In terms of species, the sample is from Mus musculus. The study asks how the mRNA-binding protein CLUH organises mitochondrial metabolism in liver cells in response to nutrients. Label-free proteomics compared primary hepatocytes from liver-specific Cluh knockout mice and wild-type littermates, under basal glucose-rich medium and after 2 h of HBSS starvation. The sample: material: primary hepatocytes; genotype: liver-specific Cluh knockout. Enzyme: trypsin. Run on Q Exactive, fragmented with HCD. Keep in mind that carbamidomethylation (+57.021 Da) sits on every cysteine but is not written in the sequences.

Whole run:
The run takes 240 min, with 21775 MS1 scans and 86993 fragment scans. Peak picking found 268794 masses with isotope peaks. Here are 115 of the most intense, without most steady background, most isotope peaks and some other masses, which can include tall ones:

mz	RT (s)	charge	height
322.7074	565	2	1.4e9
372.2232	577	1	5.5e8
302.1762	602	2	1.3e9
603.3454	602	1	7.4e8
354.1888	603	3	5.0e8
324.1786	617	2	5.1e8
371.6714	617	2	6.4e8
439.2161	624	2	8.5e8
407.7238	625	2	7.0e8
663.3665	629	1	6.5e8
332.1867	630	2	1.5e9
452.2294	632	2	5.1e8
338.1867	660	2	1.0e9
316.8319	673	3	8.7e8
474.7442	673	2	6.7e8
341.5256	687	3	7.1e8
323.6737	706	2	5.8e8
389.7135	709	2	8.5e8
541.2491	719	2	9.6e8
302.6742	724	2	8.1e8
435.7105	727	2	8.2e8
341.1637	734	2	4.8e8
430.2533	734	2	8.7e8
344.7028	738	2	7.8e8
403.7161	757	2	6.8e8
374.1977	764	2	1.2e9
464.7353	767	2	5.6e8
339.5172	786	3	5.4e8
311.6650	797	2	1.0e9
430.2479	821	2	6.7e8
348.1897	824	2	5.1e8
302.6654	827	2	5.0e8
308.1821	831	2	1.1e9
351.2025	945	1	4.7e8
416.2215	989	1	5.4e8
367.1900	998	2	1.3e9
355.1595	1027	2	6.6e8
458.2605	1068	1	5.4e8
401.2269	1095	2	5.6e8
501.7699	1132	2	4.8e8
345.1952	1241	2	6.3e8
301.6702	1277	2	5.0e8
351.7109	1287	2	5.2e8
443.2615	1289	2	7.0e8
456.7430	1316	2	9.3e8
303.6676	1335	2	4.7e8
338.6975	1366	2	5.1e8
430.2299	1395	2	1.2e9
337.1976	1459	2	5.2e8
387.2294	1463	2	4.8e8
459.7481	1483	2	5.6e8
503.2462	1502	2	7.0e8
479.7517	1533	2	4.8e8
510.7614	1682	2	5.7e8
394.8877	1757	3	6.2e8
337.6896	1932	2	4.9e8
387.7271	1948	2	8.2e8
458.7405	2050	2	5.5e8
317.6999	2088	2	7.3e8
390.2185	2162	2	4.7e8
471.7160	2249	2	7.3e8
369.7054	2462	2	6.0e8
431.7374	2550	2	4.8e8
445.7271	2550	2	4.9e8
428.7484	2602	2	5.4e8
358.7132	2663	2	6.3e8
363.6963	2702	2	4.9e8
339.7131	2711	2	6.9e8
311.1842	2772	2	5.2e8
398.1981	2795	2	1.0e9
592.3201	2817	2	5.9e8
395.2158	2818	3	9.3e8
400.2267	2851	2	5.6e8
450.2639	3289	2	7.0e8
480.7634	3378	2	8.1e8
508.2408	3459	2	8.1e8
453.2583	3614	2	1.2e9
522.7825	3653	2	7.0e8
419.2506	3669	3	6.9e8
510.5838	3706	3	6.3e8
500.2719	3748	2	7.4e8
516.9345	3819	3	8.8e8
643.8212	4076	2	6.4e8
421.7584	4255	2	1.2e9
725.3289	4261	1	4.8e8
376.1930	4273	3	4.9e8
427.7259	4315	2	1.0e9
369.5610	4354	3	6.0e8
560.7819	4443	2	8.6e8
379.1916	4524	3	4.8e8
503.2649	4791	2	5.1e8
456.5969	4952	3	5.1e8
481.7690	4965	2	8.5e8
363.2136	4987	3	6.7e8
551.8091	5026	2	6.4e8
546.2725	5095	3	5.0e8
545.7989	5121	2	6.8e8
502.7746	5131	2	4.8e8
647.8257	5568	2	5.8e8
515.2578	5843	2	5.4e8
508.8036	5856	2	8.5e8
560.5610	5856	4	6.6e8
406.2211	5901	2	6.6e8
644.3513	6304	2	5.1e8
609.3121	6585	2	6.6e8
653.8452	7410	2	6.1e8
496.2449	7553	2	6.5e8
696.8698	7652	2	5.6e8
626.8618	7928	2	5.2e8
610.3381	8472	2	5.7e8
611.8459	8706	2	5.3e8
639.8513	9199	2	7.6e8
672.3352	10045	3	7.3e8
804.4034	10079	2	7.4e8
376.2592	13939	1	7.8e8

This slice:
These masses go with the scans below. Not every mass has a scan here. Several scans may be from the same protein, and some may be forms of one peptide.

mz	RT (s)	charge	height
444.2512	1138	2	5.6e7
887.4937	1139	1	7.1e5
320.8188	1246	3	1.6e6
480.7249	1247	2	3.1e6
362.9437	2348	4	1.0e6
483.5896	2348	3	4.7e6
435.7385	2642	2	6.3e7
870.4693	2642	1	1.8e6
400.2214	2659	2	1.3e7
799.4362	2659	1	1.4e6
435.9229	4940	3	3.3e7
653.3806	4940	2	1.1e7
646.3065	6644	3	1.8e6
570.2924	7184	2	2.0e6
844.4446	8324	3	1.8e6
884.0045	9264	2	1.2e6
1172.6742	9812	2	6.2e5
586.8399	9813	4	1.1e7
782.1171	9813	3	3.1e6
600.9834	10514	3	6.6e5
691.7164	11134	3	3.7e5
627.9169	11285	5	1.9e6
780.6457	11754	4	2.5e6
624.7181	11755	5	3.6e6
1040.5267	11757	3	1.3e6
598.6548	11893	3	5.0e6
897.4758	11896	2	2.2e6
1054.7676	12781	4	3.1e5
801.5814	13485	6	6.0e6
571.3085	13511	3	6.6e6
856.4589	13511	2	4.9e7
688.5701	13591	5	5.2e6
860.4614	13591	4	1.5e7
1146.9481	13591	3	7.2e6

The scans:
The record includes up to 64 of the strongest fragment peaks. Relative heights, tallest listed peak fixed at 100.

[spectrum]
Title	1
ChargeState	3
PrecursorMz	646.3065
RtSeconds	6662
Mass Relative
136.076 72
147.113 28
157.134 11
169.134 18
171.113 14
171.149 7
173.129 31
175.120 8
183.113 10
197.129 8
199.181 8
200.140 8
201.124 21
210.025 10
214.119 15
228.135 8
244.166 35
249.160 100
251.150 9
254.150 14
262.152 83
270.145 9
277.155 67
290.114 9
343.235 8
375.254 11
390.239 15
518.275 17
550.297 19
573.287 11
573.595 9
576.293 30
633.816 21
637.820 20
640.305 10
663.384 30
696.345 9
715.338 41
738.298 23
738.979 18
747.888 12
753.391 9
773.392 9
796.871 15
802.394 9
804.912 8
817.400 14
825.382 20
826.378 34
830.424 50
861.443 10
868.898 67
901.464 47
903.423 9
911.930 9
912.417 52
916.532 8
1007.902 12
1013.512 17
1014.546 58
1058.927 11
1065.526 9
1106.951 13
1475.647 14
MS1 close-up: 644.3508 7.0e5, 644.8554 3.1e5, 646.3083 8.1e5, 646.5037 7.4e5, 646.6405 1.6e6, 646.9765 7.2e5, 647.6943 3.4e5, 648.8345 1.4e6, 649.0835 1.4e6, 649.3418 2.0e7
Leading candidate: LSSGYYDFSVRVEGDSR
Estimated probability: 0.99
Alternatives: none
Matched peaks:
m/z 175.120: y_1
m/z 262.152: y_2
m/z 576.293: y_10(2+)
m/z 633.816: y_11(2+)
m/z 715.338: y_12(2+)
m/z 796.871: y_13(2+)
m/z 825.382: y_14(2+)
m/z 868.898: y_15(2+)
m/z 912.417: y_16(2+)
m/z 201.124: b_2
m/z 183.113: b_2-H2O
m/z 270.145: b_3-H2O
m/z 173.129: a_2
m/z 640.305: p-H2O(3+)
m/z 136.076: immonium Y

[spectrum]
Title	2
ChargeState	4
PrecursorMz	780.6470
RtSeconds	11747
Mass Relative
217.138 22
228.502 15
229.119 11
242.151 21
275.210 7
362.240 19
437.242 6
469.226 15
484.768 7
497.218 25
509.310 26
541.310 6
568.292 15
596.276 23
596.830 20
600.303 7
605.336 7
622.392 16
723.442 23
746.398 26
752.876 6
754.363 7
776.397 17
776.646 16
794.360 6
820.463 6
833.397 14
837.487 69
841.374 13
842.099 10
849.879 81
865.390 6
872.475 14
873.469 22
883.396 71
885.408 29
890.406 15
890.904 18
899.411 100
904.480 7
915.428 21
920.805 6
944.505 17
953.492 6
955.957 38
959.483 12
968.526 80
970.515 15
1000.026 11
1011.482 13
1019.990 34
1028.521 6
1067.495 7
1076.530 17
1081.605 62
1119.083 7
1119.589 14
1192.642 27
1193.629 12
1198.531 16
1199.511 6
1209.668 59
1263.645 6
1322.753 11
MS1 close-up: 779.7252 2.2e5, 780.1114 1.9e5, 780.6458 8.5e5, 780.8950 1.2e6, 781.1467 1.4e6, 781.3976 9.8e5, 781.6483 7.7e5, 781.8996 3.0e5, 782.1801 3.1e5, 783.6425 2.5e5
Leading candidate: LMDHVGTEPSMKEDQVIQLMNTIFSKK
Estimated probability: 0.99
Alternatives: none
Matched peaks:
m/z 275.210: y_2
m/z 362.240: y_3
m/z 509.310: y_4
m/z 622.392: y_5
m/z 723.442: y_6
m/z 837.487: y_7
m/z 968.526: y_8
m/z 484.768: y_8(2+)
m/z 1081.605: y_9
m/z 541.310: y_9(2+)
m/z 1209.668: y_10
m/z 605.336: y_10(2+)
m/z 1322.753: y_11
m/z 1119.083: y_19(2+)
m/z 746.398: y_19(3+)
m/z 842.099: y_22(3+)
m/z 920.805: y_24(3+)
m/z 497.218: b_4
m/z 754.363: b_7
m/z 883.396: b_8
m/z 1067.495: b_10
m/z 1198.531: b_11
m/z 849.879: b_15(2+)
m/z 899.411: b_16(2+)
m/z 955.957: b_17(2+)
m/z 1019.990: b_18(2+)
m/z 1076.530: b_19(2+)
m/z 833.397: b_22(3+)
m/z 820.463: y_7-NH3
m/z 1192.642: y_10-NH3
m/z 596.830: y_10-NH3(2+)
m/z 865.390: b_8-H2O
m/z 841.374: b_15-NH3(2+)
m/z 890.406: b_16-H2O(2+)
m/z 890.904: b_16-NH3(2+)
m/z 1011.482: b_18-NH3(2+)
m/z 217.138: a_2
m/z 469.226: a_4
m/z 776.397: p-NH3(4+)
m/z 242.151: int IQ
m/z 776.646: p-NH3(4+) iso1
m/z 1119.589: y_19(2+) iso1

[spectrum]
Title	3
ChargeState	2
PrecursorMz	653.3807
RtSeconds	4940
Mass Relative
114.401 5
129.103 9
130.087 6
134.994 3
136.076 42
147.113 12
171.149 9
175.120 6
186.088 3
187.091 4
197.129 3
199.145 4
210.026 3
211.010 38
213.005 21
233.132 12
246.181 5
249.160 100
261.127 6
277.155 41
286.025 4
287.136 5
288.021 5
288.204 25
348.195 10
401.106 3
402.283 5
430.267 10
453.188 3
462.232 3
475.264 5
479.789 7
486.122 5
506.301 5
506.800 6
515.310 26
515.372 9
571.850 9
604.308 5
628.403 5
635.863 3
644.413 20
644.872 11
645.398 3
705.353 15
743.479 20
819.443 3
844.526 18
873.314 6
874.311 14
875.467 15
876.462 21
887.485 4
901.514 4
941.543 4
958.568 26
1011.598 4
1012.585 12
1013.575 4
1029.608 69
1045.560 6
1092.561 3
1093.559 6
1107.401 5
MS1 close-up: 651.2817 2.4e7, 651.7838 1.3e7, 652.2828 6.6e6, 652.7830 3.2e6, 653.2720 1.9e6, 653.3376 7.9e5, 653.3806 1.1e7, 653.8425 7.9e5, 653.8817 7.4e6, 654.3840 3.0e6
Leading candidate: YIANTVELRVK
Estimated probability: 0.99
Alternatives: none
Matched peaks:
m/z 147.113: y_1
m/z 246.181: y_2
m/z 402.283: y_3
m/z 515.372: y_4
m/z 644.413: y_5
m/z 743.479: y_6
m/z 844.526: y_7
m/z 958.568: y_8
m/z 479.789: y_8(2+)
m/z 1029.608: y_9
m/z 515.310: y_9(2+)
m/z 571.850: y_10(2+)
m/z 277.155: b_2
m/z 348.195: b_3
m/z 462.232: b_4
m/z 129.103: y_1-H2O
m/z 130.087: y_1-NH3
m/z 941.543: y_8-NH3
m/z 1011.598: y_9-H2O
m/z 1012.585: y_9-NH3
m/z 506.301: y_9-H2O(2+)
m/z 249.160: a_2
m/z 644.872: p-NH3(2+)
m/z 186.088: int AN
m/z 287.136: int ANT
m/z 136.076: immonium Y
m/z 506.800: y_9-H2O(2+) iso1

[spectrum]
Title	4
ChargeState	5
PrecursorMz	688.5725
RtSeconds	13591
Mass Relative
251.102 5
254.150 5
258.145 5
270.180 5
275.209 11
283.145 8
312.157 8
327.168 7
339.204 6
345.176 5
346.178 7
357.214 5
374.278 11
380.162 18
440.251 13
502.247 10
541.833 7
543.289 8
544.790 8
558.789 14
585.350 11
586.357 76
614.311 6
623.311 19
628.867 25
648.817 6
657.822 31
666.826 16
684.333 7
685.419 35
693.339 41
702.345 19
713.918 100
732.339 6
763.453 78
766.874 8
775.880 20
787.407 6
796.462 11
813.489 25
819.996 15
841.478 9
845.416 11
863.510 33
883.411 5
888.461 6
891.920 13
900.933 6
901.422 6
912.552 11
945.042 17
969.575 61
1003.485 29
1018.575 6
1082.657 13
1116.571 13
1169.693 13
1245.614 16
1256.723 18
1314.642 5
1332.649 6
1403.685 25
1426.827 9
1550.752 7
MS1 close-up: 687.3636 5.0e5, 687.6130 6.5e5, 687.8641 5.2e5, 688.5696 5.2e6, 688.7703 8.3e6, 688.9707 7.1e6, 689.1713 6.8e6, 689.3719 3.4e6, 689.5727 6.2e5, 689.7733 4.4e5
Leading candidate: ASLDRPFTDLESAFYSIVGLSSLGVQVPDVKK
Estimated probability: 0.99
Alternatives: none
Matched peaks:
m/z 275.209: y_2
m/z 374.278: y_3
m/z 586.357: y_5
m/z 813.489: y_7
m/z 912.552: y_8
m/z 969.575: y_9
m/z 1082.657: y_10
m/z 541.833: y_10(2+)
m/z 1169.693: y_11
m/z 585.350: y_11(2+)
m/z 1256.723: y_12
m/z 628.867: y_12(2+)
m/z 1426.827: y_14
m/z 713.918: y_14(2+)
m/z 763.453: y_15(2+)
m/z 819.996: y_16(2+)
m/z 863.510: y_17(2+)
m/z 945.042: y_18(2+)
m/z 1018.575: y_19(2+)
m/z 543.289: b_5
m/z 787.407: b_7
m/z 888.461: b_8
m/z 1003.485: b_9
m/z 502.247: b_9(2+)
m/z 1116.571: b_10
m/z 558.789: b_10(2+)
m/z 1245.614: b_11
m/z 623.311: b_11(2+)
m/z 1332.649: b_12
m/z 666.826: b_12(2+)
m/z 1403.685: b_13
m/z 702.345: b_13(2+)
m/z 1550.752: b_14
m/z 775.880: b_14(2+)
m/z 900.933: b_16(2+)
m/z 796.462: y_7-NH3
m/z 254.150: b_3-H2O
m/z 614.311: b_11-H2O(2+)
m/z 1314.642: b_12-H2O
m/z 657.822: b_12-H2O(2+)
m/z 693.339: b_13-H2O(2+)
m/z 766.874: b_14-H2O(2+)
m/z 891.920: b_16-H2O(2+)
m/z 251.102: int YS
m/z 258.145: int GLS
m/z 270.180: int IVG
m/z 312.157: int VPD
m/z 345.176: int GLSS
m/z 346.178: int PFT
m/z 357.214: int SIVG
m/z 440.251: int PDVK

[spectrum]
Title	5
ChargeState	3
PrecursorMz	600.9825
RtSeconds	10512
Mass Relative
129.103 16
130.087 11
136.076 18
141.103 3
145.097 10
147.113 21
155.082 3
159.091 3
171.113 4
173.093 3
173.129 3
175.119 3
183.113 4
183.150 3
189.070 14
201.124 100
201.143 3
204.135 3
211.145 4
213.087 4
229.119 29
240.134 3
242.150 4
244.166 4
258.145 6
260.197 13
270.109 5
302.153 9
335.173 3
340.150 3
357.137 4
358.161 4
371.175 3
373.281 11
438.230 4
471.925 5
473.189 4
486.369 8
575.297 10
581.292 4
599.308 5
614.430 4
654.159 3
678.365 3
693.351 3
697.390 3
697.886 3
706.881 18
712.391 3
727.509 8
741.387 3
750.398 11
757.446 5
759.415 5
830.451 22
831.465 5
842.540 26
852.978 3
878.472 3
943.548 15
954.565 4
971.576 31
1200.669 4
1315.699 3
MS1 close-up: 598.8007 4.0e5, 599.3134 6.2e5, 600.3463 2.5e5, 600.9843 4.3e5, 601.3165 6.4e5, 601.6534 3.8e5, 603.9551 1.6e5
Leading candidate: MGLSPDGSLLAAIHFSGK
Estimated probability: 0.99
Alternatives: none
Matched peaks:
m/z 147.113: y_1
m/z 204.135: y_2
m/z 438.230: y_4
m/z 575.297: y_5
m/z 759.415: y_7
m/z 830.451: y_8
m/z 943.548: y_9
m/z 1200.669: y_12
m/z 1315.699: y_13
m/z 706.881: y_14(2+)
m/z 750.398: y_15(2+)
m/z 189.070: b_2
m/z 302.153: b_3
m/z 129.103: y_1-H2O
m/z 130.087: y_1-NH3
m/z 741.387: y_15-H2O(2+)
m/z 371.175: b_4-H2O
m/z 240.134: int GLS-H2O
m/z 258.145: int GLS
m/z 270.109: int PDG

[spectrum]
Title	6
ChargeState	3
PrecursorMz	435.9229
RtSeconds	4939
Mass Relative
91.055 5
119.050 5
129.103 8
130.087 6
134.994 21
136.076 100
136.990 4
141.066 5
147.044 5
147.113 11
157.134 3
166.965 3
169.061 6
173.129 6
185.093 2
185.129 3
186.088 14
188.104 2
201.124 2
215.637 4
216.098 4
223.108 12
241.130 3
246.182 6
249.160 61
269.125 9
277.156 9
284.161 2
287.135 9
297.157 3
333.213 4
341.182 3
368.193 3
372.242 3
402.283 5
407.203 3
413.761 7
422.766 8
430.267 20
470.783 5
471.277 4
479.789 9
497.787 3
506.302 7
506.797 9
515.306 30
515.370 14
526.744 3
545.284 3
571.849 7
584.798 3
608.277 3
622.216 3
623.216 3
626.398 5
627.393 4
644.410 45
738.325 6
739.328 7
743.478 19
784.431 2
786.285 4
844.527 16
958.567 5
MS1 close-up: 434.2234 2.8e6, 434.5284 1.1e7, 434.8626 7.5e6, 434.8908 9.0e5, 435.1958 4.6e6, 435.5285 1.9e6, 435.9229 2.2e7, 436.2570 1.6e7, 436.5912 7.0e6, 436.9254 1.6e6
Same neutral mass as scan 3, at another charge and at about the same time. Recurring here: that scan's y_4, y_5, y_6, y_7, y_8, y_8(2+), y_9(2+) and y_10(2+).
Leading candidate: YIANTVELRVK
Estimated probability: 0.99
Alternatives: none
Matched peaks:
m/z 147.113: y_1
m/z 246.182: y_2
m/z 402.283: y_3
m/z 515.370: y_4
m/z 644.410: y_5
m/z 743.478: y_6
m/z 372.242: y_6(2+)
m/z 844.527: y_7
m/z 422.766: y_7(2+)
m/z 958.567: y_8
m/z 479.789: y_8(2+)
m/z 515.306: y_9(2+)
m/z 571.849: y_10(2+)
m/z 277.156: b_2
m/z 129.103: y_1-H2O
m/z 130.087: y_1-NH3
m/z 626.398: y_5-H2O
m/z 413.761: y_7-H2O(2+)
m/z 470.783: y_8-H2O(2+)
m/z 471.277: y_8-NH3(2+)
m/z 506.302: y_9-H2O(2+)
m/z 506.797: y_9-NH3(2+)
m/z 249.160: a_2
m/z 157.134: int IA-CO
m/z 173.129: int TV-CO
m/z 185.129: int IA
m/z 186.088: int AN
m/z 188.104: int NT-CO
m/z 201.124: int TV
m/z 216.098: int NT
m/z 269.125: int ANT-H2O
m/z 287.135: int ANT
m/z 136.076: immonium Y

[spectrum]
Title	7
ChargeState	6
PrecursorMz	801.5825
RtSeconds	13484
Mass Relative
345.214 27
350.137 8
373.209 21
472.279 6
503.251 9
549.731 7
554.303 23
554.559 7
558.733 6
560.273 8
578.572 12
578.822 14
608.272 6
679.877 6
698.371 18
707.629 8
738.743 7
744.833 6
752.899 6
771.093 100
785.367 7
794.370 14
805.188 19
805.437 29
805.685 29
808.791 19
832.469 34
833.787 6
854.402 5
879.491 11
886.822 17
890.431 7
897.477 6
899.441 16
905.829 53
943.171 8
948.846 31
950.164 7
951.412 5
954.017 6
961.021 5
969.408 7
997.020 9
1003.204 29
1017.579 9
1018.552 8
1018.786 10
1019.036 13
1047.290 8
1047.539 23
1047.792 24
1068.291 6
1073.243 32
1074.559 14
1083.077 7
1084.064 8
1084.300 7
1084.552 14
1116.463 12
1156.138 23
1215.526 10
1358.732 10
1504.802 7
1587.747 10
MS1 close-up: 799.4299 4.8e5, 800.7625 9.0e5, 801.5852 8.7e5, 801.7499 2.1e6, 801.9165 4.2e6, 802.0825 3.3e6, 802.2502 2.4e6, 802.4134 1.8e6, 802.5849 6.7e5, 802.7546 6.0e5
Leading candidate: unidentified

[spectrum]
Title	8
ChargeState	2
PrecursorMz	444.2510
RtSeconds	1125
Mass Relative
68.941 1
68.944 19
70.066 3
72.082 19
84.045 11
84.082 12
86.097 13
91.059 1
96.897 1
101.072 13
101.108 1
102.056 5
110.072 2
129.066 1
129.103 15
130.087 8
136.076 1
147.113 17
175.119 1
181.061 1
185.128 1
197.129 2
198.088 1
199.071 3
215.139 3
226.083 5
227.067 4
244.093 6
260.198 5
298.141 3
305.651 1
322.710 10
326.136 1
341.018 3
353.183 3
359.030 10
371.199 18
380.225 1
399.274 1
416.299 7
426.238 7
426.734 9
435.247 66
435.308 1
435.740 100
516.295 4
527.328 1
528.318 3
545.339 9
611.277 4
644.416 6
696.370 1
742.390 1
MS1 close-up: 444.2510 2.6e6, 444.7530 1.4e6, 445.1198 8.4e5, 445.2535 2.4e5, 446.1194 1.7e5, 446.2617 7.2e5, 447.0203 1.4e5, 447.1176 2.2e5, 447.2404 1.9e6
Leading candidate: QDVERLK
Estimated probability: 0.99
Alternatives: none
Matched peaks:
m/z 147.113: y_1
m/z 260.198: y_2
m/z 416.299: y_3
m/z 545.339: y_4
m/z 644.416: y_5
m/z 322.710: y_5(2+)
m/z 380.225: y_6(2+)
m/z 244.093: b_2
m/z 371.199: b_6(2+)
m/z 129.103: y_1-H2O
m/z 130.087: y_1-NH3
m/z 399.274: y_3-NH3
m/z 527.328: y_4-H2O
m/z 528.318: y_4-NH3
m/z 226.083: b_2-H2O
m/z 227.067: b_2-NH3
m/z 326.136: b_3-NH3
m/z 611.277: b_5-NH3
m/z 305.651: b_5-H2O(2+)
m/z 101.072: a_1
m/z 435.247: p-H2O(2+)
m/z 435.740: p-NH3(2+)
m/z 72.082: immonium V
m/z 84.045: immonium E-H2O
m/z 84.082: immonium K-NH3
m/z 86.097: immonium L/I
m/z 101.108: immonium K
m/z 102.056: immonium E

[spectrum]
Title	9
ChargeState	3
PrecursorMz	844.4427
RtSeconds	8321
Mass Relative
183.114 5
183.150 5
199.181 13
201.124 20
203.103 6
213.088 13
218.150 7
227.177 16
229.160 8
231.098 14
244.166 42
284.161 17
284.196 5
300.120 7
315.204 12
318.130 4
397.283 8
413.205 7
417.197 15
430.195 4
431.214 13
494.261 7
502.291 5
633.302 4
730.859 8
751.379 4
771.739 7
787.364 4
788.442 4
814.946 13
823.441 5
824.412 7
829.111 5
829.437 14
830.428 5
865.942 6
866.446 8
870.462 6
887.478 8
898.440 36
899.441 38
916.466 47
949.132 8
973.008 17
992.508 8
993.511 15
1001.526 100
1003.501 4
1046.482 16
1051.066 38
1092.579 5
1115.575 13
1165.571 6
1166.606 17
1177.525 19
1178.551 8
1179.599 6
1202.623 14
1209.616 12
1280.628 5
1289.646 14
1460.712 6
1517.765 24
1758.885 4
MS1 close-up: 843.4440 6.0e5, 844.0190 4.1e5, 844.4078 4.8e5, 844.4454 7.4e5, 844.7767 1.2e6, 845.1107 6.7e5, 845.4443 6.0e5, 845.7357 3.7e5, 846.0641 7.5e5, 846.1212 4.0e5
Leading candidate: ISTEVGITNVDLSTVDKDQ(+0.98)SIAPK
Estimated probability: 0.95
Alternatives: none
Matched peaks:
m/z 244.166: y_2
m/z 315.204: y_3
m/z 887.478: y_8
m/z 1202.623: y_11
m/z 1289.646: y_12
m/z 1517.765: y_14
m/z 865.942: y_16(2+)
m/z 916.466: y_17(2+)
m/z 973.008: y_18(2+)
m/z 1001.526: y_19(2+)
m/z 1051.066: y_20(2+)
m/z 1115.575: y_21(2+)
m/z 1209.616: y_23(2+)
m/z 201.124: b_2
m/z 431.214: b_4
m/z 870.462: y_8-NH3
m/z 992.508: y_19-H2O(2+)
m/z 183.114: b_2-H2O
m/z 284.161: b_3-H2O
m/z 413.205: b_4-H2O
m/z 898.440: b_9-NH3
m/z 203.103: int TE-CO
m/z 213.088: int TE-H2O
m/z 231.098: int TE
m/z 300.120: int STE-H2O
m/z 318.130: int STE
m/z 417.197: int STEV
m/z 430.195: int TNVD
m/z 866.446: y_16(2+) iso1
m/z 899.441: b_9-NH3 iso1

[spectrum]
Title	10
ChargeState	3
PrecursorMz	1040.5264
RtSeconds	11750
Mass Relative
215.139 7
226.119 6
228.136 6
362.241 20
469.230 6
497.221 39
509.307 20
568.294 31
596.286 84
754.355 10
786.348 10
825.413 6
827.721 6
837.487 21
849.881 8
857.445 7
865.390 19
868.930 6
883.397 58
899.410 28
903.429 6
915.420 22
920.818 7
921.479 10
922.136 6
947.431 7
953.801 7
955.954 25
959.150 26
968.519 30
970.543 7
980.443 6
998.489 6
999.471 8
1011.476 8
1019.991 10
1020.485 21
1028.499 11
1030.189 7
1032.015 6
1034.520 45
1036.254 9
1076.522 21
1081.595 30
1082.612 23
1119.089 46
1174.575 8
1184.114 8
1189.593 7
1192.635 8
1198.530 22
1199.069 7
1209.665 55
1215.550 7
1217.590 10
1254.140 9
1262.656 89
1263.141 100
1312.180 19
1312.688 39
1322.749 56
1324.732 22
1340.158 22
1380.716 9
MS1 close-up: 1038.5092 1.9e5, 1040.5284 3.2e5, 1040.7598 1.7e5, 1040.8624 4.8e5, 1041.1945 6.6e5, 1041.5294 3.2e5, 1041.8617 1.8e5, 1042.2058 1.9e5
The same neutral mass as scan 2, in a different charge state and at about the same time. Shared peaks include scan 2's y_3, y_4, y_7, y_8, y_9, y_10, y_11 and y_19(2+).
Leading candidate: LMDHVGTEPSMKEDQVIQLMNTIFSKK
Estimated probability: 0.99
Alternatives: none
Matched peaks:
m/z 362.241: y_3
m/z 509.307: y_4
m/z 837.487: y_7
m/z 968.519: y_8
m/z 1081.595: y_9
m/z 1209.665: y_10
m/z 1322.749: y_11
m/z 1119.089: y_19(2+)
m/z 1262.656: y_22(2+)
m/z 1312.180: y_23(2+)
m/z 1380.716: y_24(2+)
m/z 959.150: y_25(3+)
m/z 497.221: b_4
m/z 596.286: b_5
m/z 754.355: b_7
m/z 883.397: b_8
m/z 980.443: b_9
m/z 1198.530: b_11
m/z 849.881: b_15(2+)
m/z 899.410: b_16(2+)
m/z 955.954: b_17(2+)
m/z 1019.991: b_18(2+)
m/z 1076.522: b_19(2+)
m/z 1199.069: b_21(2+)
m/z 1192.635: y_10-NH3
m/z 1254.140: y_22-NH3(2+)
m/z 865.390: b_8-H2O
m/z 947.431: b_17-NH3(2+)
m/z 1011.476: b_18-NH3(2+)
m/z 568.294: a_5
m/z 1034.520: p-H2O(3+)
m/z 215.139: int TI
m/z 228.136: int QV
m/z 1020.485: b_18(2+) iso1
m/z 1312.688: y_23(2+) iso1

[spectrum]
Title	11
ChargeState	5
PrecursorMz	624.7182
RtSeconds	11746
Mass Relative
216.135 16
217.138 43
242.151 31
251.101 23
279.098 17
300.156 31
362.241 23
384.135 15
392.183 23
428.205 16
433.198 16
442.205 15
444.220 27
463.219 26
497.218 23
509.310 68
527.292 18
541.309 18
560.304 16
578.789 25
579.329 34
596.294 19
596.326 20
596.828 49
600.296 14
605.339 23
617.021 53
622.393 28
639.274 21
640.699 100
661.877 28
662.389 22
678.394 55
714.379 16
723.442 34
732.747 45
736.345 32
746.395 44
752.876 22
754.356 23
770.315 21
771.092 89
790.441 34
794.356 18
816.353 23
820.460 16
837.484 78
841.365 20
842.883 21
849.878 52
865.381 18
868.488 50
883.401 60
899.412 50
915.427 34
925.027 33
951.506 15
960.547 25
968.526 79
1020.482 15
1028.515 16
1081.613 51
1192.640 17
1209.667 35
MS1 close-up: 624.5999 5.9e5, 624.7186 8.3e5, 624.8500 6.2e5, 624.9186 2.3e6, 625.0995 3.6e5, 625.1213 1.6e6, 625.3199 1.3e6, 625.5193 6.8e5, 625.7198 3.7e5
Same neutral mass as scan 10, in a different charge state and at about the same time. The peaks in common include scan 10's b_15(2+), b_16(2+), y_3, y_4, y_7, y_8, y_9 and y_10.
Leading candidate: LMDHVGTEPSMKEDQVIQLMNTIFSKK
Estimated probability: 0.99
Alternatives: none
Matched peaks:
m/z 362.241: y_3
m/z 509.310: y_4
m/z 622.393: y_5
m/z 723.442: y_6
m/z 837.484: y_7
m/z 968.526: y_8
m/z 1081.613: y_9
m/z 541.309: y_9(2+)
m/z 1209.667: y_10
m/z 605.339: y_10(2+)
m/z 661.877: y_11(2+)
m/z 746.395: y_19(3+)
m/z 497.218: b_4
m/z 596.294: b_5
m/z 754.356: b_7
m/z 883.401: b_8
m/z 442.205: b_8(2+)
m/z 849.878: b_15(2+)
m/z 899.412: b_16(2+)
m/z 820.460: y_7-NH3
m/z 951.506: y_8-NH3
m/z 1192.640: y_10-NH3
m/z 596.828: y_10-NH3(2+)
m/z 736.345: b_7-H2O
m/z 865.381: b_8-H2O
m/z 433.198: b_8-H2O(2+)
m/z 841.365: b_15-NH3(2+)
m/z 217.138: a_2
m/z 216.135: int SK
m/z 242.151: int IQ
m/z 384.135: int MDH

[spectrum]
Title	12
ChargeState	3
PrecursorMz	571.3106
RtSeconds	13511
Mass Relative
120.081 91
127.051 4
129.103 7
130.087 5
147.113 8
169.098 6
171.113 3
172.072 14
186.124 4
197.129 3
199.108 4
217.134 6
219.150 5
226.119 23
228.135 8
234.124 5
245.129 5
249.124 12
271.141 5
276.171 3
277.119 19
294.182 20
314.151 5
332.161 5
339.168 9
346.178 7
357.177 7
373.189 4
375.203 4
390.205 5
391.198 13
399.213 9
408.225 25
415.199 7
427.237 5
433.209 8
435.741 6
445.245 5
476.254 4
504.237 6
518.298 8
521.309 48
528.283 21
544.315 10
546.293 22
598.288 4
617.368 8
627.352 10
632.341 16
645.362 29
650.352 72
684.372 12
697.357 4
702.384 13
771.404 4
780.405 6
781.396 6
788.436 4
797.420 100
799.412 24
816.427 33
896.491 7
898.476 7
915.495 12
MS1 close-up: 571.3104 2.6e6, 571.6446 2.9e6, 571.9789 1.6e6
Leading candidate: TPFSLVGNVFELNFK
Estimated probability: 0.90
Alternatives: none
Matched peaks:
m/z 147.113: y_1
m/z 294.182: y_2
m/z 408.225: y_3
m/z 521.309: y_4
m/z 650.352: y_5
m/z 797.420: y_6
m/z 399.213: y_6(2+)
m/z 896.491: y_7
m/z 199.108: b_2
m/z 346.178: b_3
m/z 433.209: b_4
m/z 546.293: b_5
m/z 645.362: b_6
m/z 702.384: b_7
m/z 816.427: b_8
m/z 915.495: b_9
m/z 129.103: y_1-H2O
m/z 130.087: y_1-NH3
m/z 276.171: y_2-H2O
m/z 391.198: y_3-NH3
m/z 632.341: y_5-H2O
m/z 390.205: y_6-H2O(2+)
m/z 415.199: b_4-H2O
m/z 528.283: b_5-H2O
m/z 627.352: b_6-H2O
m/z 684.372: b_7-H2O
m/z 898.476: b_9-NH3
m/z 171.113: a_2
m/z 518.298: a_5
m/z 617.368: a_6
m/z 788.436: a_8
m/z 172.072: int GN
m/z 217.134: int PF-CO
m/z 228.135: int LN
m/z 245.129: int PF
m/z 249.124: int FE-CO
m/z 271.141: int VGN
m/z 277.119: int FE
m/z 314.151: int PFS-H2O
m/z 332.161: int PFS
m/z 339.168: int ELN-H2O
m/z 357.177: int ELN
m/z 375.203: int LNF
m/z 445.245: int PFSL
m/z 544.315: int PFSLV
m/z 120.081: immonium F

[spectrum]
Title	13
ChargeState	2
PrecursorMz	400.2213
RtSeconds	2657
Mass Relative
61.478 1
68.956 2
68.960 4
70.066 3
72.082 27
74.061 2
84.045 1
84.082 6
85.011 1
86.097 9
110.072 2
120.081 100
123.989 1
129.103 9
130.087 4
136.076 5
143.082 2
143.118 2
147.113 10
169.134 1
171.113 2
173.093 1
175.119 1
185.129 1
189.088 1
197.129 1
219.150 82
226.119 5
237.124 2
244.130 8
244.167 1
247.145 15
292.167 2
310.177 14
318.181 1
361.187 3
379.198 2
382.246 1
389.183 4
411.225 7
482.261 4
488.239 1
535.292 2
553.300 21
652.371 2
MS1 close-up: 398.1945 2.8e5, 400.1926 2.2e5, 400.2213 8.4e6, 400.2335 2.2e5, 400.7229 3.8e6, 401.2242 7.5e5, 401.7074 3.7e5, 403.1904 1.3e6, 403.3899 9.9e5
Leading candidate: FVAATYK
Estimated probability: 0.99
Alternatives: none
Matched peaks:
m/z 147.113: y_1
m/z 310.177: y_2
m/z 411.225: y_3
m/z 482.261: y_4
m/z 553.300: y_5
m/z 652.371: y_6
m/z 247.145: b_2
m/z 318.181: b_3
m/z 129.103: y_1-H2O
m/z 130.087: y_1-NH3
m/z 292.167: y_2-H2O
m/z 535.292: y_5-H2O
m/z 219.150: a_2
m/z 143.082: int AA
m/z 143.118: int VA-CO
m/z 171.113: int VA
m/z 173.093: int AT
m/z 226.119: int AAT-H2O
m/z 244.130: int AAT
m/z 72.082: immonium V
m/z 74.061: immonium T
m/z 84.082: immonium K-NH3
m/z 120.081: immonium F
m/z 136.076: immonium Y

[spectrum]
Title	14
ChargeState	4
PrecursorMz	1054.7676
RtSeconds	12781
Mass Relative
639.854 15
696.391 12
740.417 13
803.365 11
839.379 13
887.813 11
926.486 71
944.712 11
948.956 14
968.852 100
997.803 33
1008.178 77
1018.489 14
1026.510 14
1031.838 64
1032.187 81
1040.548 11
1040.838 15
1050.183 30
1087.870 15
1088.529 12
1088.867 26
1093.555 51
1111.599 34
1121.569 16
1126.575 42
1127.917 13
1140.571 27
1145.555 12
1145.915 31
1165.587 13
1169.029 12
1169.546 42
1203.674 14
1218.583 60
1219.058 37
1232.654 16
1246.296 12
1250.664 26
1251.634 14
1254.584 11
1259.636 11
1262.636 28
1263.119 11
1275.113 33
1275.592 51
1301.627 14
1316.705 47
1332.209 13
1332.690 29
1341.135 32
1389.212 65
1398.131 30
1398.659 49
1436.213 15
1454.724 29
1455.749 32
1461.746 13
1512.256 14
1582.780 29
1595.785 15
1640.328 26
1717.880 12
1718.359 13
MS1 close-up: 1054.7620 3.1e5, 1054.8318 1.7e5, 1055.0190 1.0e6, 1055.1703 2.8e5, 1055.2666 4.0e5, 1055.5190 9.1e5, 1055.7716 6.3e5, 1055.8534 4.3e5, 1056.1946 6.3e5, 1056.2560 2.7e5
Leading candidate: LLCGLLSDRLHISPDRVYINYYDMNAANVGWNGSTFA
Estimated probability: 0.85
Alternatives: another sequence or form (prob. 0.15)
Matched peaks:
m/z 839.379: y_8
m/z 639.854: b_11(2+)
m/z 696.391: b_12(2+)
m/z 1111.599: b_19(2+)
m/z 1389.212: b_23(2+)
m/z 926.486: b_23(3+)
m/z 1454.724: b_24(2+)
m/z 1008.178: b_25(3+)
m/z 1031.838: b_26(3+)
m/z 1582.780: b_27(2+)
m/z 1093.555: b_28(3+)
m/z 1126.575: b_29(3+)
m/z 1717.880: b_30(2+)
m/z 1145.555: b_30(3+)
m/z 1254.584: y_22-H2O(2+)

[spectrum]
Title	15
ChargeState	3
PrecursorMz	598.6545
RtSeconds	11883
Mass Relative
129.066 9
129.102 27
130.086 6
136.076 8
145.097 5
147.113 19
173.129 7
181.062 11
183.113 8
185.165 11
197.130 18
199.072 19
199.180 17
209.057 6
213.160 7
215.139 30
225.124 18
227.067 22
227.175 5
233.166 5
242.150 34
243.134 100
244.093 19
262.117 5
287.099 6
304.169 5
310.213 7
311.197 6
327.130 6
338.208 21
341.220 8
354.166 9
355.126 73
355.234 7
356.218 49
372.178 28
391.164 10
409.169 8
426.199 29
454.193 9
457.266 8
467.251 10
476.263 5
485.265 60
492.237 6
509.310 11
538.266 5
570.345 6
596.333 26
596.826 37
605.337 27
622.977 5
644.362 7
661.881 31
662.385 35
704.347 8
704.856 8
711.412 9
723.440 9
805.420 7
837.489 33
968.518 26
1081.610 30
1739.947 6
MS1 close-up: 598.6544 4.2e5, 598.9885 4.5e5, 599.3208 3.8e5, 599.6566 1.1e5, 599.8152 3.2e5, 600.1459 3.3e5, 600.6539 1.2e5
Against scan 11, this peptide measures about 1325.61 Da lighter. Recurring here: scan 11's y_4, y_6, y_7, y_8, y_9, y_10(2+) and y_11(2+).
Leading candidate: EDQVIQLMNTIFSKK
Estimated probability: 0.99
Alternatives: none
Matched peaks:
m/z 147.113: y_1
m/z 509.310: y_4
m/z 723.440: y_6
m/z 837.489: y_7
m/z 968.518: y_8
m/z 1081.610: y_9
m/z 605.337: y_10(2+)
m/z 661.881: y_11(2+)
m/z 711.412: y_12(2+)
m/z 129.102: y_1-H2O
m/z 130.086: y_1-NH3
m/z 596.333: y_10-H2O(2+)
m/z 596.826: y_10-NH3(2+)
m/z 227.067: b_2-H2O
m/z 355.126: b_3-H2O
m/z 454.193: b_4-H2O
m/z 341.220: int QVI
m/z 355.234: int IQL
m/z 662.385: y_11(2+) iso1

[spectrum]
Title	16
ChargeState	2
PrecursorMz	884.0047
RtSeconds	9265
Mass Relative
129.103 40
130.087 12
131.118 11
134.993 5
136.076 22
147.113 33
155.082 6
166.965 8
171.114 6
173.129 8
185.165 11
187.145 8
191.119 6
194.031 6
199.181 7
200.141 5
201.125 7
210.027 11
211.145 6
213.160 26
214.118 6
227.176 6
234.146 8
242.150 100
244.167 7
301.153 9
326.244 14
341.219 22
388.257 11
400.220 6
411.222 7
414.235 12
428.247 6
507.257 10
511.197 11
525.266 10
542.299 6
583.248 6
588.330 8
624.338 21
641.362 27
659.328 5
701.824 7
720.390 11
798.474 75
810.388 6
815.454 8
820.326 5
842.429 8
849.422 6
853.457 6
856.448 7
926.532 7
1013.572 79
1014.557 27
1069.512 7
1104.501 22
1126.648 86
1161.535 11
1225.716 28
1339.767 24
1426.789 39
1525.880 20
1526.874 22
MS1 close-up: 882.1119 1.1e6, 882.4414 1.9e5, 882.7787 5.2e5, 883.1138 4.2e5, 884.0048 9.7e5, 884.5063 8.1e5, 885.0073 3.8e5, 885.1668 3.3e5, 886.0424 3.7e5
Leading candidate: LQVSNVLSQPLAQ(+0.98)AAVK
Estimated probability: 0.95
Alternatives: none
Matched peaks:
m/z 147.113: y_1
m/z 388.257: y_4
m/z 588.330: y_6
m/z 798.474: y_8
m/z 926.532: y_9
m/z 1013.572: y_10
m/z 1126.648: y_11
m/z 1225.716: y_12
m/z 1339.767: y_13
m/z 1426.789: y_14
m/z 242.150: b_2
m/z 341.219: b_3
m/z 428.247: b_4
m/z 542.299: b_5
m/z 641.362: b_6
m/z 129.103: y_1-H2O
m/z 130.087: y_1-NH3
m/z 411.222: b_4-NH3
m/z 525.266: b_5-NH3
m/z 624.338: b_6-NH3
m/z 171.114: int AV
m/z 173.129: int LS-CO
m/z 185.165: int VL-CO
m/z 201.125: int LS
m/z 211.145: int PL
m/z 213.160: int VL
m/z 214.118: int NV
m/z 301.153: int VSN
m/z 400.220: int VSNV
m/z 414.235: int SNVL

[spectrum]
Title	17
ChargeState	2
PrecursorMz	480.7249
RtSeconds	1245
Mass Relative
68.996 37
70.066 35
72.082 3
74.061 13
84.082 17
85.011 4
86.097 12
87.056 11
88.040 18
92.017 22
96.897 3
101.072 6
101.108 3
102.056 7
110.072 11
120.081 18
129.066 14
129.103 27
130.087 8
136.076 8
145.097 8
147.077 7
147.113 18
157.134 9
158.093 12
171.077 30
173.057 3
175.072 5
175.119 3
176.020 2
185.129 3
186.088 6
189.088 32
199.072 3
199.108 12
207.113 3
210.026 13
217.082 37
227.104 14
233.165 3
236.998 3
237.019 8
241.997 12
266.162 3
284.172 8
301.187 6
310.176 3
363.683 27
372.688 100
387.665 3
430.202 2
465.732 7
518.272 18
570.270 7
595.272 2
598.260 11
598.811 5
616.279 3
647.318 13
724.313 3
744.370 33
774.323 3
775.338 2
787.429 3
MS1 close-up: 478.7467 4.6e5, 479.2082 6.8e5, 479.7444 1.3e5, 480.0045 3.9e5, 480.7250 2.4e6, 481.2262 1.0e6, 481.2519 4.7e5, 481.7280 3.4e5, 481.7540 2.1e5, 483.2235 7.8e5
Leading candidate: TDPESFHK
Estimated probability: 0.99
Alternatives: none
Matched peaks:
m/z 147.113: y_1
m/z 284.172: y_2
m/z 518.272: y_4
m/z 647.318: y_5
m/z 744.370: y_6
m/z 372.688: y_6(2+)
m/z 430.202: y_7(2+)
m/z 217.082: b_2
m/z 129.103: y_1-H2O
m/z 130.087: y_1-NH3
m/z 266.162: y_2-H2O
m/z 363.683: y_6-H2O(2+)
m/z 199.072: b_2-H2O
m/z 74.061: a_1
m/z 189.088: a_2
m/z 199.108: int PE-CO
m/z 227.104: int PE
m/z 598.260: int PESFH
m/z 70.066: immonium P
m/z 84.082: immonium K-NH3
m/z 88.040: immonium D
m/z 101.108: immonium K
m/z 102.056: immonium E
m/z 110.072: immonium H
m/z 120.081: immonium F

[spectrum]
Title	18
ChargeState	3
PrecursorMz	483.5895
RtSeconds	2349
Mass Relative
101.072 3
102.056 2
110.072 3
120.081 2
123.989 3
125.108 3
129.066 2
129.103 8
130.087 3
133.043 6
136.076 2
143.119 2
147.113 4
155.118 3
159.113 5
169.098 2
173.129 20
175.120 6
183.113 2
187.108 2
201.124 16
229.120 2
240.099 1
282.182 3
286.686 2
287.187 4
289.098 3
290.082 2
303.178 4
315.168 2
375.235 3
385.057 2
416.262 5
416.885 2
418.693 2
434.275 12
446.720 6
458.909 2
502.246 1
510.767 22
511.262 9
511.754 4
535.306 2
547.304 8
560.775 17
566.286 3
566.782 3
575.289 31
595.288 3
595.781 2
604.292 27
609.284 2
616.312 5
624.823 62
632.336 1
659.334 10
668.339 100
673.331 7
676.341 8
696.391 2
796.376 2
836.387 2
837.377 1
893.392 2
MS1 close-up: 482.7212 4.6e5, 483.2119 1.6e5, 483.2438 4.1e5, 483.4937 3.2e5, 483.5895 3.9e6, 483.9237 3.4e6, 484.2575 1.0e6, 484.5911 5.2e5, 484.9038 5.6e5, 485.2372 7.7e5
Leading candidate: LSVEAREEMTRK
Estimated probability: 0.99
Alternatives: none
Matched peaks:
m/z 147.113: y_1
m/z 535.306: y_4
m/z 510.767: y_8(2+)
m/z 575.289: y_9(2+)
m/z 624.823: y_10(2+)
m/z 416.885: y_10(3+)
m/z 668.339: y_11(2+)
m/z 201.124: b_2
m/z 129.103: y_1-H2O
m/z 130.087: y_1-NH3
m/z 566.286: y_9-H2O(2+)
m/z 616.312: y_10-NH3(2+)
m/z 659.334: y_11-H2O(2+)
m/z 183.113: b_2-H2O
m/z 282.182: b_3-H2O
m/z 173.129: a_2
m/z 159.113: int SV-CO
m/z 169.098: int SV-H2O
m/z 187.108: int SV
m/z 229.120: int VE
m/z 102.056: immonium E
m/z 566.782: y_9-H2O(2+) iso1

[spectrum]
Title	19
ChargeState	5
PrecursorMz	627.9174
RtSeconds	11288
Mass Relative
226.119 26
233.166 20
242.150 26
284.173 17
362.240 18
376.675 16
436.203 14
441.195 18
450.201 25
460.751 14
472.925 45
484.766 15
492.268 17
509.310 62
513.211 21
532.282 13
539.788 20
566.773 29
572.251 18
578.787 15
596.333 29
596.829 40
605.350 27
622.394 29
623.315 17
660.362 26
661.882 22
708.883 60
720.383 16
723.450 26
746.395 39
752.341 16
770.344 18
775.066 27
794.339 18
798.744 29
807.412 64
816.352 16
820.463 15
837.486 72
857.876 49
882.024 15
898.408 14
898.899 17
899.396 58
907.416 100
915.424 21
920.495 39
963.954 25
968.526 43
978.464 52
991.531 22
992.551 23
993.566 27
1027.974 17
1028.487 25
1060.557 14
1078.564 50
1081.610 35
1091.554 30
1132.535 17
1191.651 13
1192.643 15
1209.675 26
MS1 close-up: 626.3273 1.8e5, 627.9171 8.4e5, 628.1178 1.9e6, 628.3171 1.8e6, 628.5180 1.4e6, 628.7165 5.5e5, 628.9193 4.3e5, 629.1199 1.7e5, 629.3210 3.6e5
Compared with scan 2, this peptide measures about 15.99 Da heavier. Shared peaks include scan 2's y_5, y_6, y_7, y_8, y_8(2+), y_9, y_10 and y_19(3+). Shifted by that mass, divided by the ion's charge: scan 2's b_4 to 513.211, b_7 to 770.344, b_8 to 899.396, b_15(2+) to 857.876, b_16(2+) to 907.416.
Leading candidate: LM(+15.99)DHVGTEPSMKEDQVIQLMNTIFSKK
Estimated probability: 0.99
Alternatives: none
Matched peaks:
m/z 362.240: y_3
m/z 509.310: y_4
m/z 622.394: y_5
m/z 723.450: y_6
m/z 837.486: y_7
m/z 968.526: y_8
m/z 484.766: y_8(2+)
m/z 1081.610: y_9
m/z 1209.675: y_10
m/z 661.882: y_11(2+)
m/z 746.395: y_19(3+)
m/z 513.211: b_4
m/z 770.344: b_7
m/z 899.396: b_8
m/z 450.201: b_8(2+)
m/z 857.876: b_15(2+)
m/z 572.251: b_15(3+)
m/z 907.416: b_16(2+)
m/z 963.954: b_17(2+)
m/z 1027.974: b_18(2+)
m/z 820.463: y_7-NH3
m/z 1191.651: y_10-H2O
m/z 1192.643: y_10-NH3
m/z 596.333: y_10-H2O(2+)
m/z 596.829: y_10-NH3(2+)
m/z 752.341: b_7-H2O
m/z 376.675: b_7-H2O(2+)
m/z 441.195: b_8-H2O(2+)
m/z 898.408: b_16-H2O(2+)
m/z 898.899: b_16-NH3(2+)
m/z 242.150: int IQ

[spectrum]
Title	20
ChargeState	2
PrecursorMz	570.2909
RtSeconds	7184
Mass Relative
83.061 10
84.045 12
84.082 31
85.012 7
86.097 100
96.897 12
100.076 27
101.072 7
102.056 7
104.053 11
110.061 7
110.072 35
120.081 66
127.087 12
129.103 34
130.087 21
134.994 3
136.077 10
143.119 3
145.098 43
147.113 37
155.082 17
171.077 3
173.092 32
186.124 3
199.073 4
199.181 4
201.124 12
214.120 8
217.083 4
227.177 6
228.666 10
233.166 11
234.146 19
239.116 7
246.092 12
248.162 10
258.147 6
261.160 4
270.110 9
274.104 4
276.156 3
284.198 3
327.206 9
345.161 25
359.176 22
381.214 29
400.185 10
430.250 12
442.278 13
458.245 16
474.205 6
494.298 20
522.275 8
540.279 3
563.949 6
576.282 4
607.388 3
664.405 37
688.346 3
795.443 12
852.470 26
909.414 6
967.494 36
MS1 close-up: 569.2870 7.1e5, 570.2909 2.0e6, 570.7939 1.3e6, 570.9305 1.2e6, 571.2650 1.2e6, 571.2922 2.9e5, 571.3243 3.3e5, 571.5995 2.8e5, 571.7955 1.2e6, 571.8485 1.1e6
Leading candidate: no confident match

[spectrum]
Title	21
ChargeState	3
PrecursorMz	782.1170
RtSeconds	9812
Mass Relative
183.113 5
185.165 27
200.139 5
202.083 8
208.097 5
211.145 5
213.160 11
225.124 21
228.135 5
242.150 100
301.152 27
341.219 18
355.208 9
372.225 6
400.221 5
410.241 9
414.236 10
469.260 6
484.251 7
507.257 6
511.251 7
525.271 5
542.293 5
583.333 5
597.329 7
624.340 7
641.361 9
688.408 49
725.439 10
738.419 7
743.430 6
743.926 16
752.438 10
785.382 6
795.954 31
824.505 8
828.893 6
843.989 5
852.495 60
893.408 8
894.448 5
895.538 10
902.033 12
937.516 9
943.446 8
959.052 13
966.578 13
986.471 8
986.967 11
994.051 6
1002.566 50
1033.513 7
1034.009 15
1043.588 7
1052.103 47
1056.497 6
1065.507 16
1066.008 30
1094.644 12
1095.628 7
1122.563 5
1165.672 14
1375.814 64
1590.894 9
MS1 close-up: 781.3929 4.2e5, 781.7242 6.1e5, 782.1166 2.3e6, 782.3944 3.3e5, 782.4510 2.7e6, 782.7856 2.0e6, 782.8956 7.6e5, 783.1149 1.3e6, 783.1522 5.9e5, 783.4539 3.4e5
Relative to scan 16, this peptide measures about 577.33 Da heavier. Shared peaks include that scan's b_2, b_3, b_5 and b_6. Moved by the same mass: scan 16's y_6 to 1165.672 (y_11 here), y_8 to 1375.814 (y_13 here), y_10 to 1590.894 (y_15 here).
Leading candidate: LQVSNVLSQPLAQAAVKLEHAK
Estimated probability: 0.99
Alternatives: none
Matched peaks:
m/z 355.208: y_3
m/z 484.251: y_4
m/z 597.329: y_5
m/z 725.439: y_6
m/z 824.505: y_7
m/z 895.538: y_8
m/z 966.578: y_9
m/z 1094.644: y_10
m/z 1165.672: y_11
m/z 583.333: y_11(2+)
m/z 1375.814: y_13
m/z 688.408: y_13(2+)
m/z 752.438: y_14(2+)
m/z 1590.894: y_15
m/z 795.954: y_15(2+)
m/z 852.495: y_16(2+)
m/z 902.033: y_17(2+)
m/z 959.052: y_18(2+)
m/z 1002.566: y_19(2+)
m/z 1052.103: y_20(2+)
m/z 242.150: b_2
m/z 341.219: b_3
m/z 542.293: b_5
m/z 641.361: b_6
m/z 200.139: y_2-H2O
m/z 743.430: y_14-H2O(2+)
m/z 743.926: y_14-NH3(2+)
m/z 843.989: y_16-NH3(2+)
m/z 994.051: y_19-NH3(2+)
m/z 1043.588: y_20-NH3(2+)
m/z 225.124: b_2-NH3
m/z 410.241: b_4-H2O
m/z 525.271: b_5-NH3
m/z 624.340: b_6-NH3
m/z 185.165: int VL-CO
m/z 202.083: int SN
m/z 211.145: int PL
m/z 213.160: int VL
m/z 228.135: int QV
m/z 301.152: int VSN
m/z 400.221: int VSNV
m/z 414.236: int SNVL

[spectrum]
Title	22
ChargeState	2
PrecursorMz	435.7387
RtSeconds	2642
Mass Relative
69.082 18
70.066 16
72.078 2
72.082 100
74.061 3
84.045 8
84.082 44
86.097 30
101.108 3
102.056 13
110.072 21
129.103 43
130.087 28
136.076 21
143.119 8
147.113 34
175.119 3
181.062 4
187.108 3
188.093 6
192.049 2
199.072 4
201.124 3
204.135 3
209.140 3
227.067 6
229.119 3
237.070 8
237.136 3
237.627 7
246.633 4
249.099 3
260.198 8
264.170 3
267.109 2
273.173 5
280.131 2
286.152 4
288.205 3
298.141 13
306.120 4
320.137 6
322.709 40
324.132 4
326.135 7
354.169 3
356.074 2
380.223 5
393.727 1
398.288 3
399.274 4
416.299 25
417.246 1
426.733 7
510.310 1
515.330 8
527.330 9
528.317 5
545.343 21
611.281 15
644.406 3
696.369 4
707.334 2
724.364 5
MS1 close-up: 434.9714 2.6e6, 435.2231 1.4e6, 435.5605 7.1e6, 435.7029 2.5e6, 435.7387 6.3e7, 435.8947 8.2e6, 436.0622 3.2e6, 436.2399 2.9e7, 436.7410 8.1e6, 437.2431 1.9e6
Against scan 8, this peptide measures about 17.02 Da lighter. The peaks in common include that scan's y_1, y_2, y_3, y_4, y_5, y_5(2+) and y_6(2+). Shifted by that mass: that scan's b_2 to 227.067.
Leading candidate: (-17.03)-QDVERLK
Estimated probability: 0.99
Alternatives: none
Matched peaks:
m/z 147.113: y_1
m/z 260.198: y_2
m/z 416.299: y_3
m/z 545.343: y_4
m/z 273.173: y_4(2+)
m/z 644.406: y_5
m/z 322.709: y_5(2+)
m/z 380.223: y_6(2+)
m/z 227.067: b_2
m/z 326.135: b_3
m/z 611.281: b_5
m/z 724.364: b_6
m/z 129.103: y_1-H2O
m/z 130.087: y_1-NH3
m/z 398.288: y_3-H2O
m/z 399.274: y_3-NH3
m/z 527.330: y_4-H2O
m/z 528.317: y_4-NH3
m/z 264.170: y_4-H2O(2+)
m/z 707.334: b_6-NH3
m/z 354.169: b_6-NH3(2+)
m/z 84.045: a_1
m/z 199.072: a_2
m/z 298.141: a_3
m/z 696.369: a_6
m/z 426.733: p-H2O(2+)
m/z 201.124: int VE-CO
m/z 229.119: int VE
m/z 286.152: int ER
m/z 72.082: immonium V
m/z 84.082: immonium K-NH3
m/z 86.097: immonium L/I
m/z 101.108: immonium K
m/z 102.056: immonium E

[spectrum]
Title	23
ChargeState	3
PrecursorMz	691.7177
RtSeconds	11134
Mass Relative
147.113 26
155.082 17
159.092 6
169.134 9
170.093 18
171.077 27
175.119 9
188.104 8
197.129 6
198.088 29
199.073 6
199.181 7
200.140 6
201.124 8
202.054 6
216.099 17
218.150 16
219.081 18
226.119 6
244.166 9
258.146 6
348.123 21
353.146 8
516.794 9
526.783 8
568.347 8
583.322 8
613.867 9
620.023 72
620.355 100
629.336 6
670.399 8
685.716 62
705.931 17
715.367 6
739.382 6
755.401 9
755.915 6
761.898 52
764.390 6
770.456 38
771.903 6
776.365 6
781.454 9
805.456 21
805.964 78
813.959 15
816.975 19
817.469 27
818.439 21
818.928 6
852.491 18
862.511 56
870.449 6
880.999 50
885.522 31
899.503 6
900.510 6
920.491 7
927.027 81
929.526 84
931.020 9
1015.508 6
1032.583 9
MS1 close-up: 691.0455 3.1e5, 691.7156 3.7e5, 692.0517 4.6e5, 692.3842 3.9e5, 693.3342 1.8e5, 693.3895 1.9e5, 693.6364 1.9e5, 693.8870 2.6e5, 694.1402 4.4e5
Leading candidate: QSPGAANELLREYLVTLAK
Estimated probability: 0.99
Alternatives: none
Matched peaks:
m/z 147.113: y_1
m/z 218.150: y_2
m/z 781.454: y_13(2+)
m/z 816.975: y_14(2+)
m/z 852.491: y_15(2+)
m/z 880.999: y_16(2+)
m/z 929.526: y_17(2+)
m/z 620.023: y_17(3+)
m/z 216.099: b_2
m/z 715.367: b_13(2+)
m/z 771.903: b_14(2+)
m/z 200.140: y_2-H2O
m/z 201.124: y_2-NH3
m/z 198.088: b_2-H2O
m/z 199.073: b_2-NH3
m/z 353.146: b_4-NH3
m/z 188.104: a_2
m/z 685.716: p-H2O(3+)
m/z 226.119: int PGA
m/z 620.355: y_17(3+) iso1

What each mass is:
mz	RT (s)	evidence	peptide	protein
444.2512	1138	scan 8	QDVERLK	Rpn2
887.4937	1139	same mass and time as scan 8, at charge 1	QDVERLK	Rpn2
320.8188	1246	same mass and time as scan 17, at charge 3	TDPESFHK	Nbas
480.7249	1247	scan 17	TDPESFHK	Nbas
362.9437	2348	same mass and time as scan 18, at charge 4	LSVEAREEMTRK	Nbas
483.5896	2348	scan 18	LSVEAREEMTRK	Nbas
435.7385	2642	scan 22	(-17.03)-QDVERLK	Rpn2
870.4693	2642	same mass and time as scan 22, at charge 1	(-17.03)-QDVERLK	Rpn2
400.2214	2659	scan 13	FVAATYK	Rpn2
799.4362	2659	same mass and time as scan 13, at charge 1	FVAATYK	Rpn2
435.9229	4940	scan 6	YIANTVELRVK	Rpn2
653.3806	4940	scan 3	YIANTVELRVK	Rpn2
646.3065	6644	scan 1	LSSGYYDFSVRVEGDSR	Rpn2
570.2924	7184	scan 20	unknown	-
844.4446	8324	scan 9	ISTEVGITNVDLSTVDKDQ(+0.98)SIAPK	Rpn2
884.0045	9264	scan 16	LQVSNVLSQPLAQ(+0.98)AAVK	Rpn2
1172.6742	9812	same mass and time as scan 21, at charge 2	LQVSNVLSQPLAQAAVKLEHAK	Rpn2
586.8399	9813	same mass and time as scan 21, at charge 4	LQVSNVLSQPLAQAAVKLEHAK	Rpn2
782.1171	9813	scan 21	LQVSNVLSQPLAQAAVKLEHAK	Rpn2
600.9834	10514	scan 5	MGLSPDGSLLAAIHFSGK	Nbas
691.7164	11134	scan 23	QSPGAANELLREYLVTLAK	Nbas
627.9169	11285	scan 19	LM(+15.99)DHVGTEPSMKEDQVIQLMNTIFSKK	Rpn2
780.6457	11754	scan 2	LMDHVGTEPSMKEDQVIQLMNTIFSKK	Rpn2
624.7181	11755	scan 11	LMDHVGTEPSMKEDQVIQLMNTIFSKK	Rpn2
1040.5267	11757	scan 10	LMDHVGTEPSMKEDQVIQLMNTIFSKK	Rpn2
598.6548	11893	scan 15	EDQVIQLMNTIFSKK	Rpn2
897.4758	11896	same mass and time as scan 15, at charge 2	EDQVIQLMNTIFSKK	Rpn2
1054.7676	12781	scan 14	LLCGLLSDRLHISPDRVYINYYDMNAANVGWNGSTFA	Mif
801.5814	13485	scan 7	unknown	-
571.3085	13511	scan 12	TPFSLVGNVFELNFK	Rpn2
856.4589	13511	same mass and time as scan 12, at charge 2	TPFSLVGNVFELNFK	Rpn2
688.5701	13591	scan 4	ASLDRPFTDLESAFYSIVGLSSLGVQVPDVKK	Rpn2
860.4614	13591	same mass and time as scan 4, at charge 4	ASLDRPFTDLESAFYSIVGLSSLGVQVPDVKK	Rpn2
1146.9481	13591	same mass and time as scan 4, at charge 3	ASLDRPFTDLESAFYSIVGLSSLGVQVPDVKK	Rpn2

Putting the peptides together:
- Scans 1, 2, 3, 4, 6, 8, 9, 10, 11, 12, 13, 15, 16, 19, 21 and 22: 11 peptides of Dolichyl-diphosphooligosaccharide--protein glycosyltransferase subunit 2 (Rpn2, Q9DBG6). These scans cover residues 32-70, 211-244, 290-311, 323-337 and 341-392 of its 631 residues.
- Scans 5, 17, 18 and 23: 4 peptides of Neuroblastoma amplified sequence (Nbas, E9Q411). These scans cover residues 323-340, 944-962, 1719-1726 and 1894-1905 of its 2356 residues.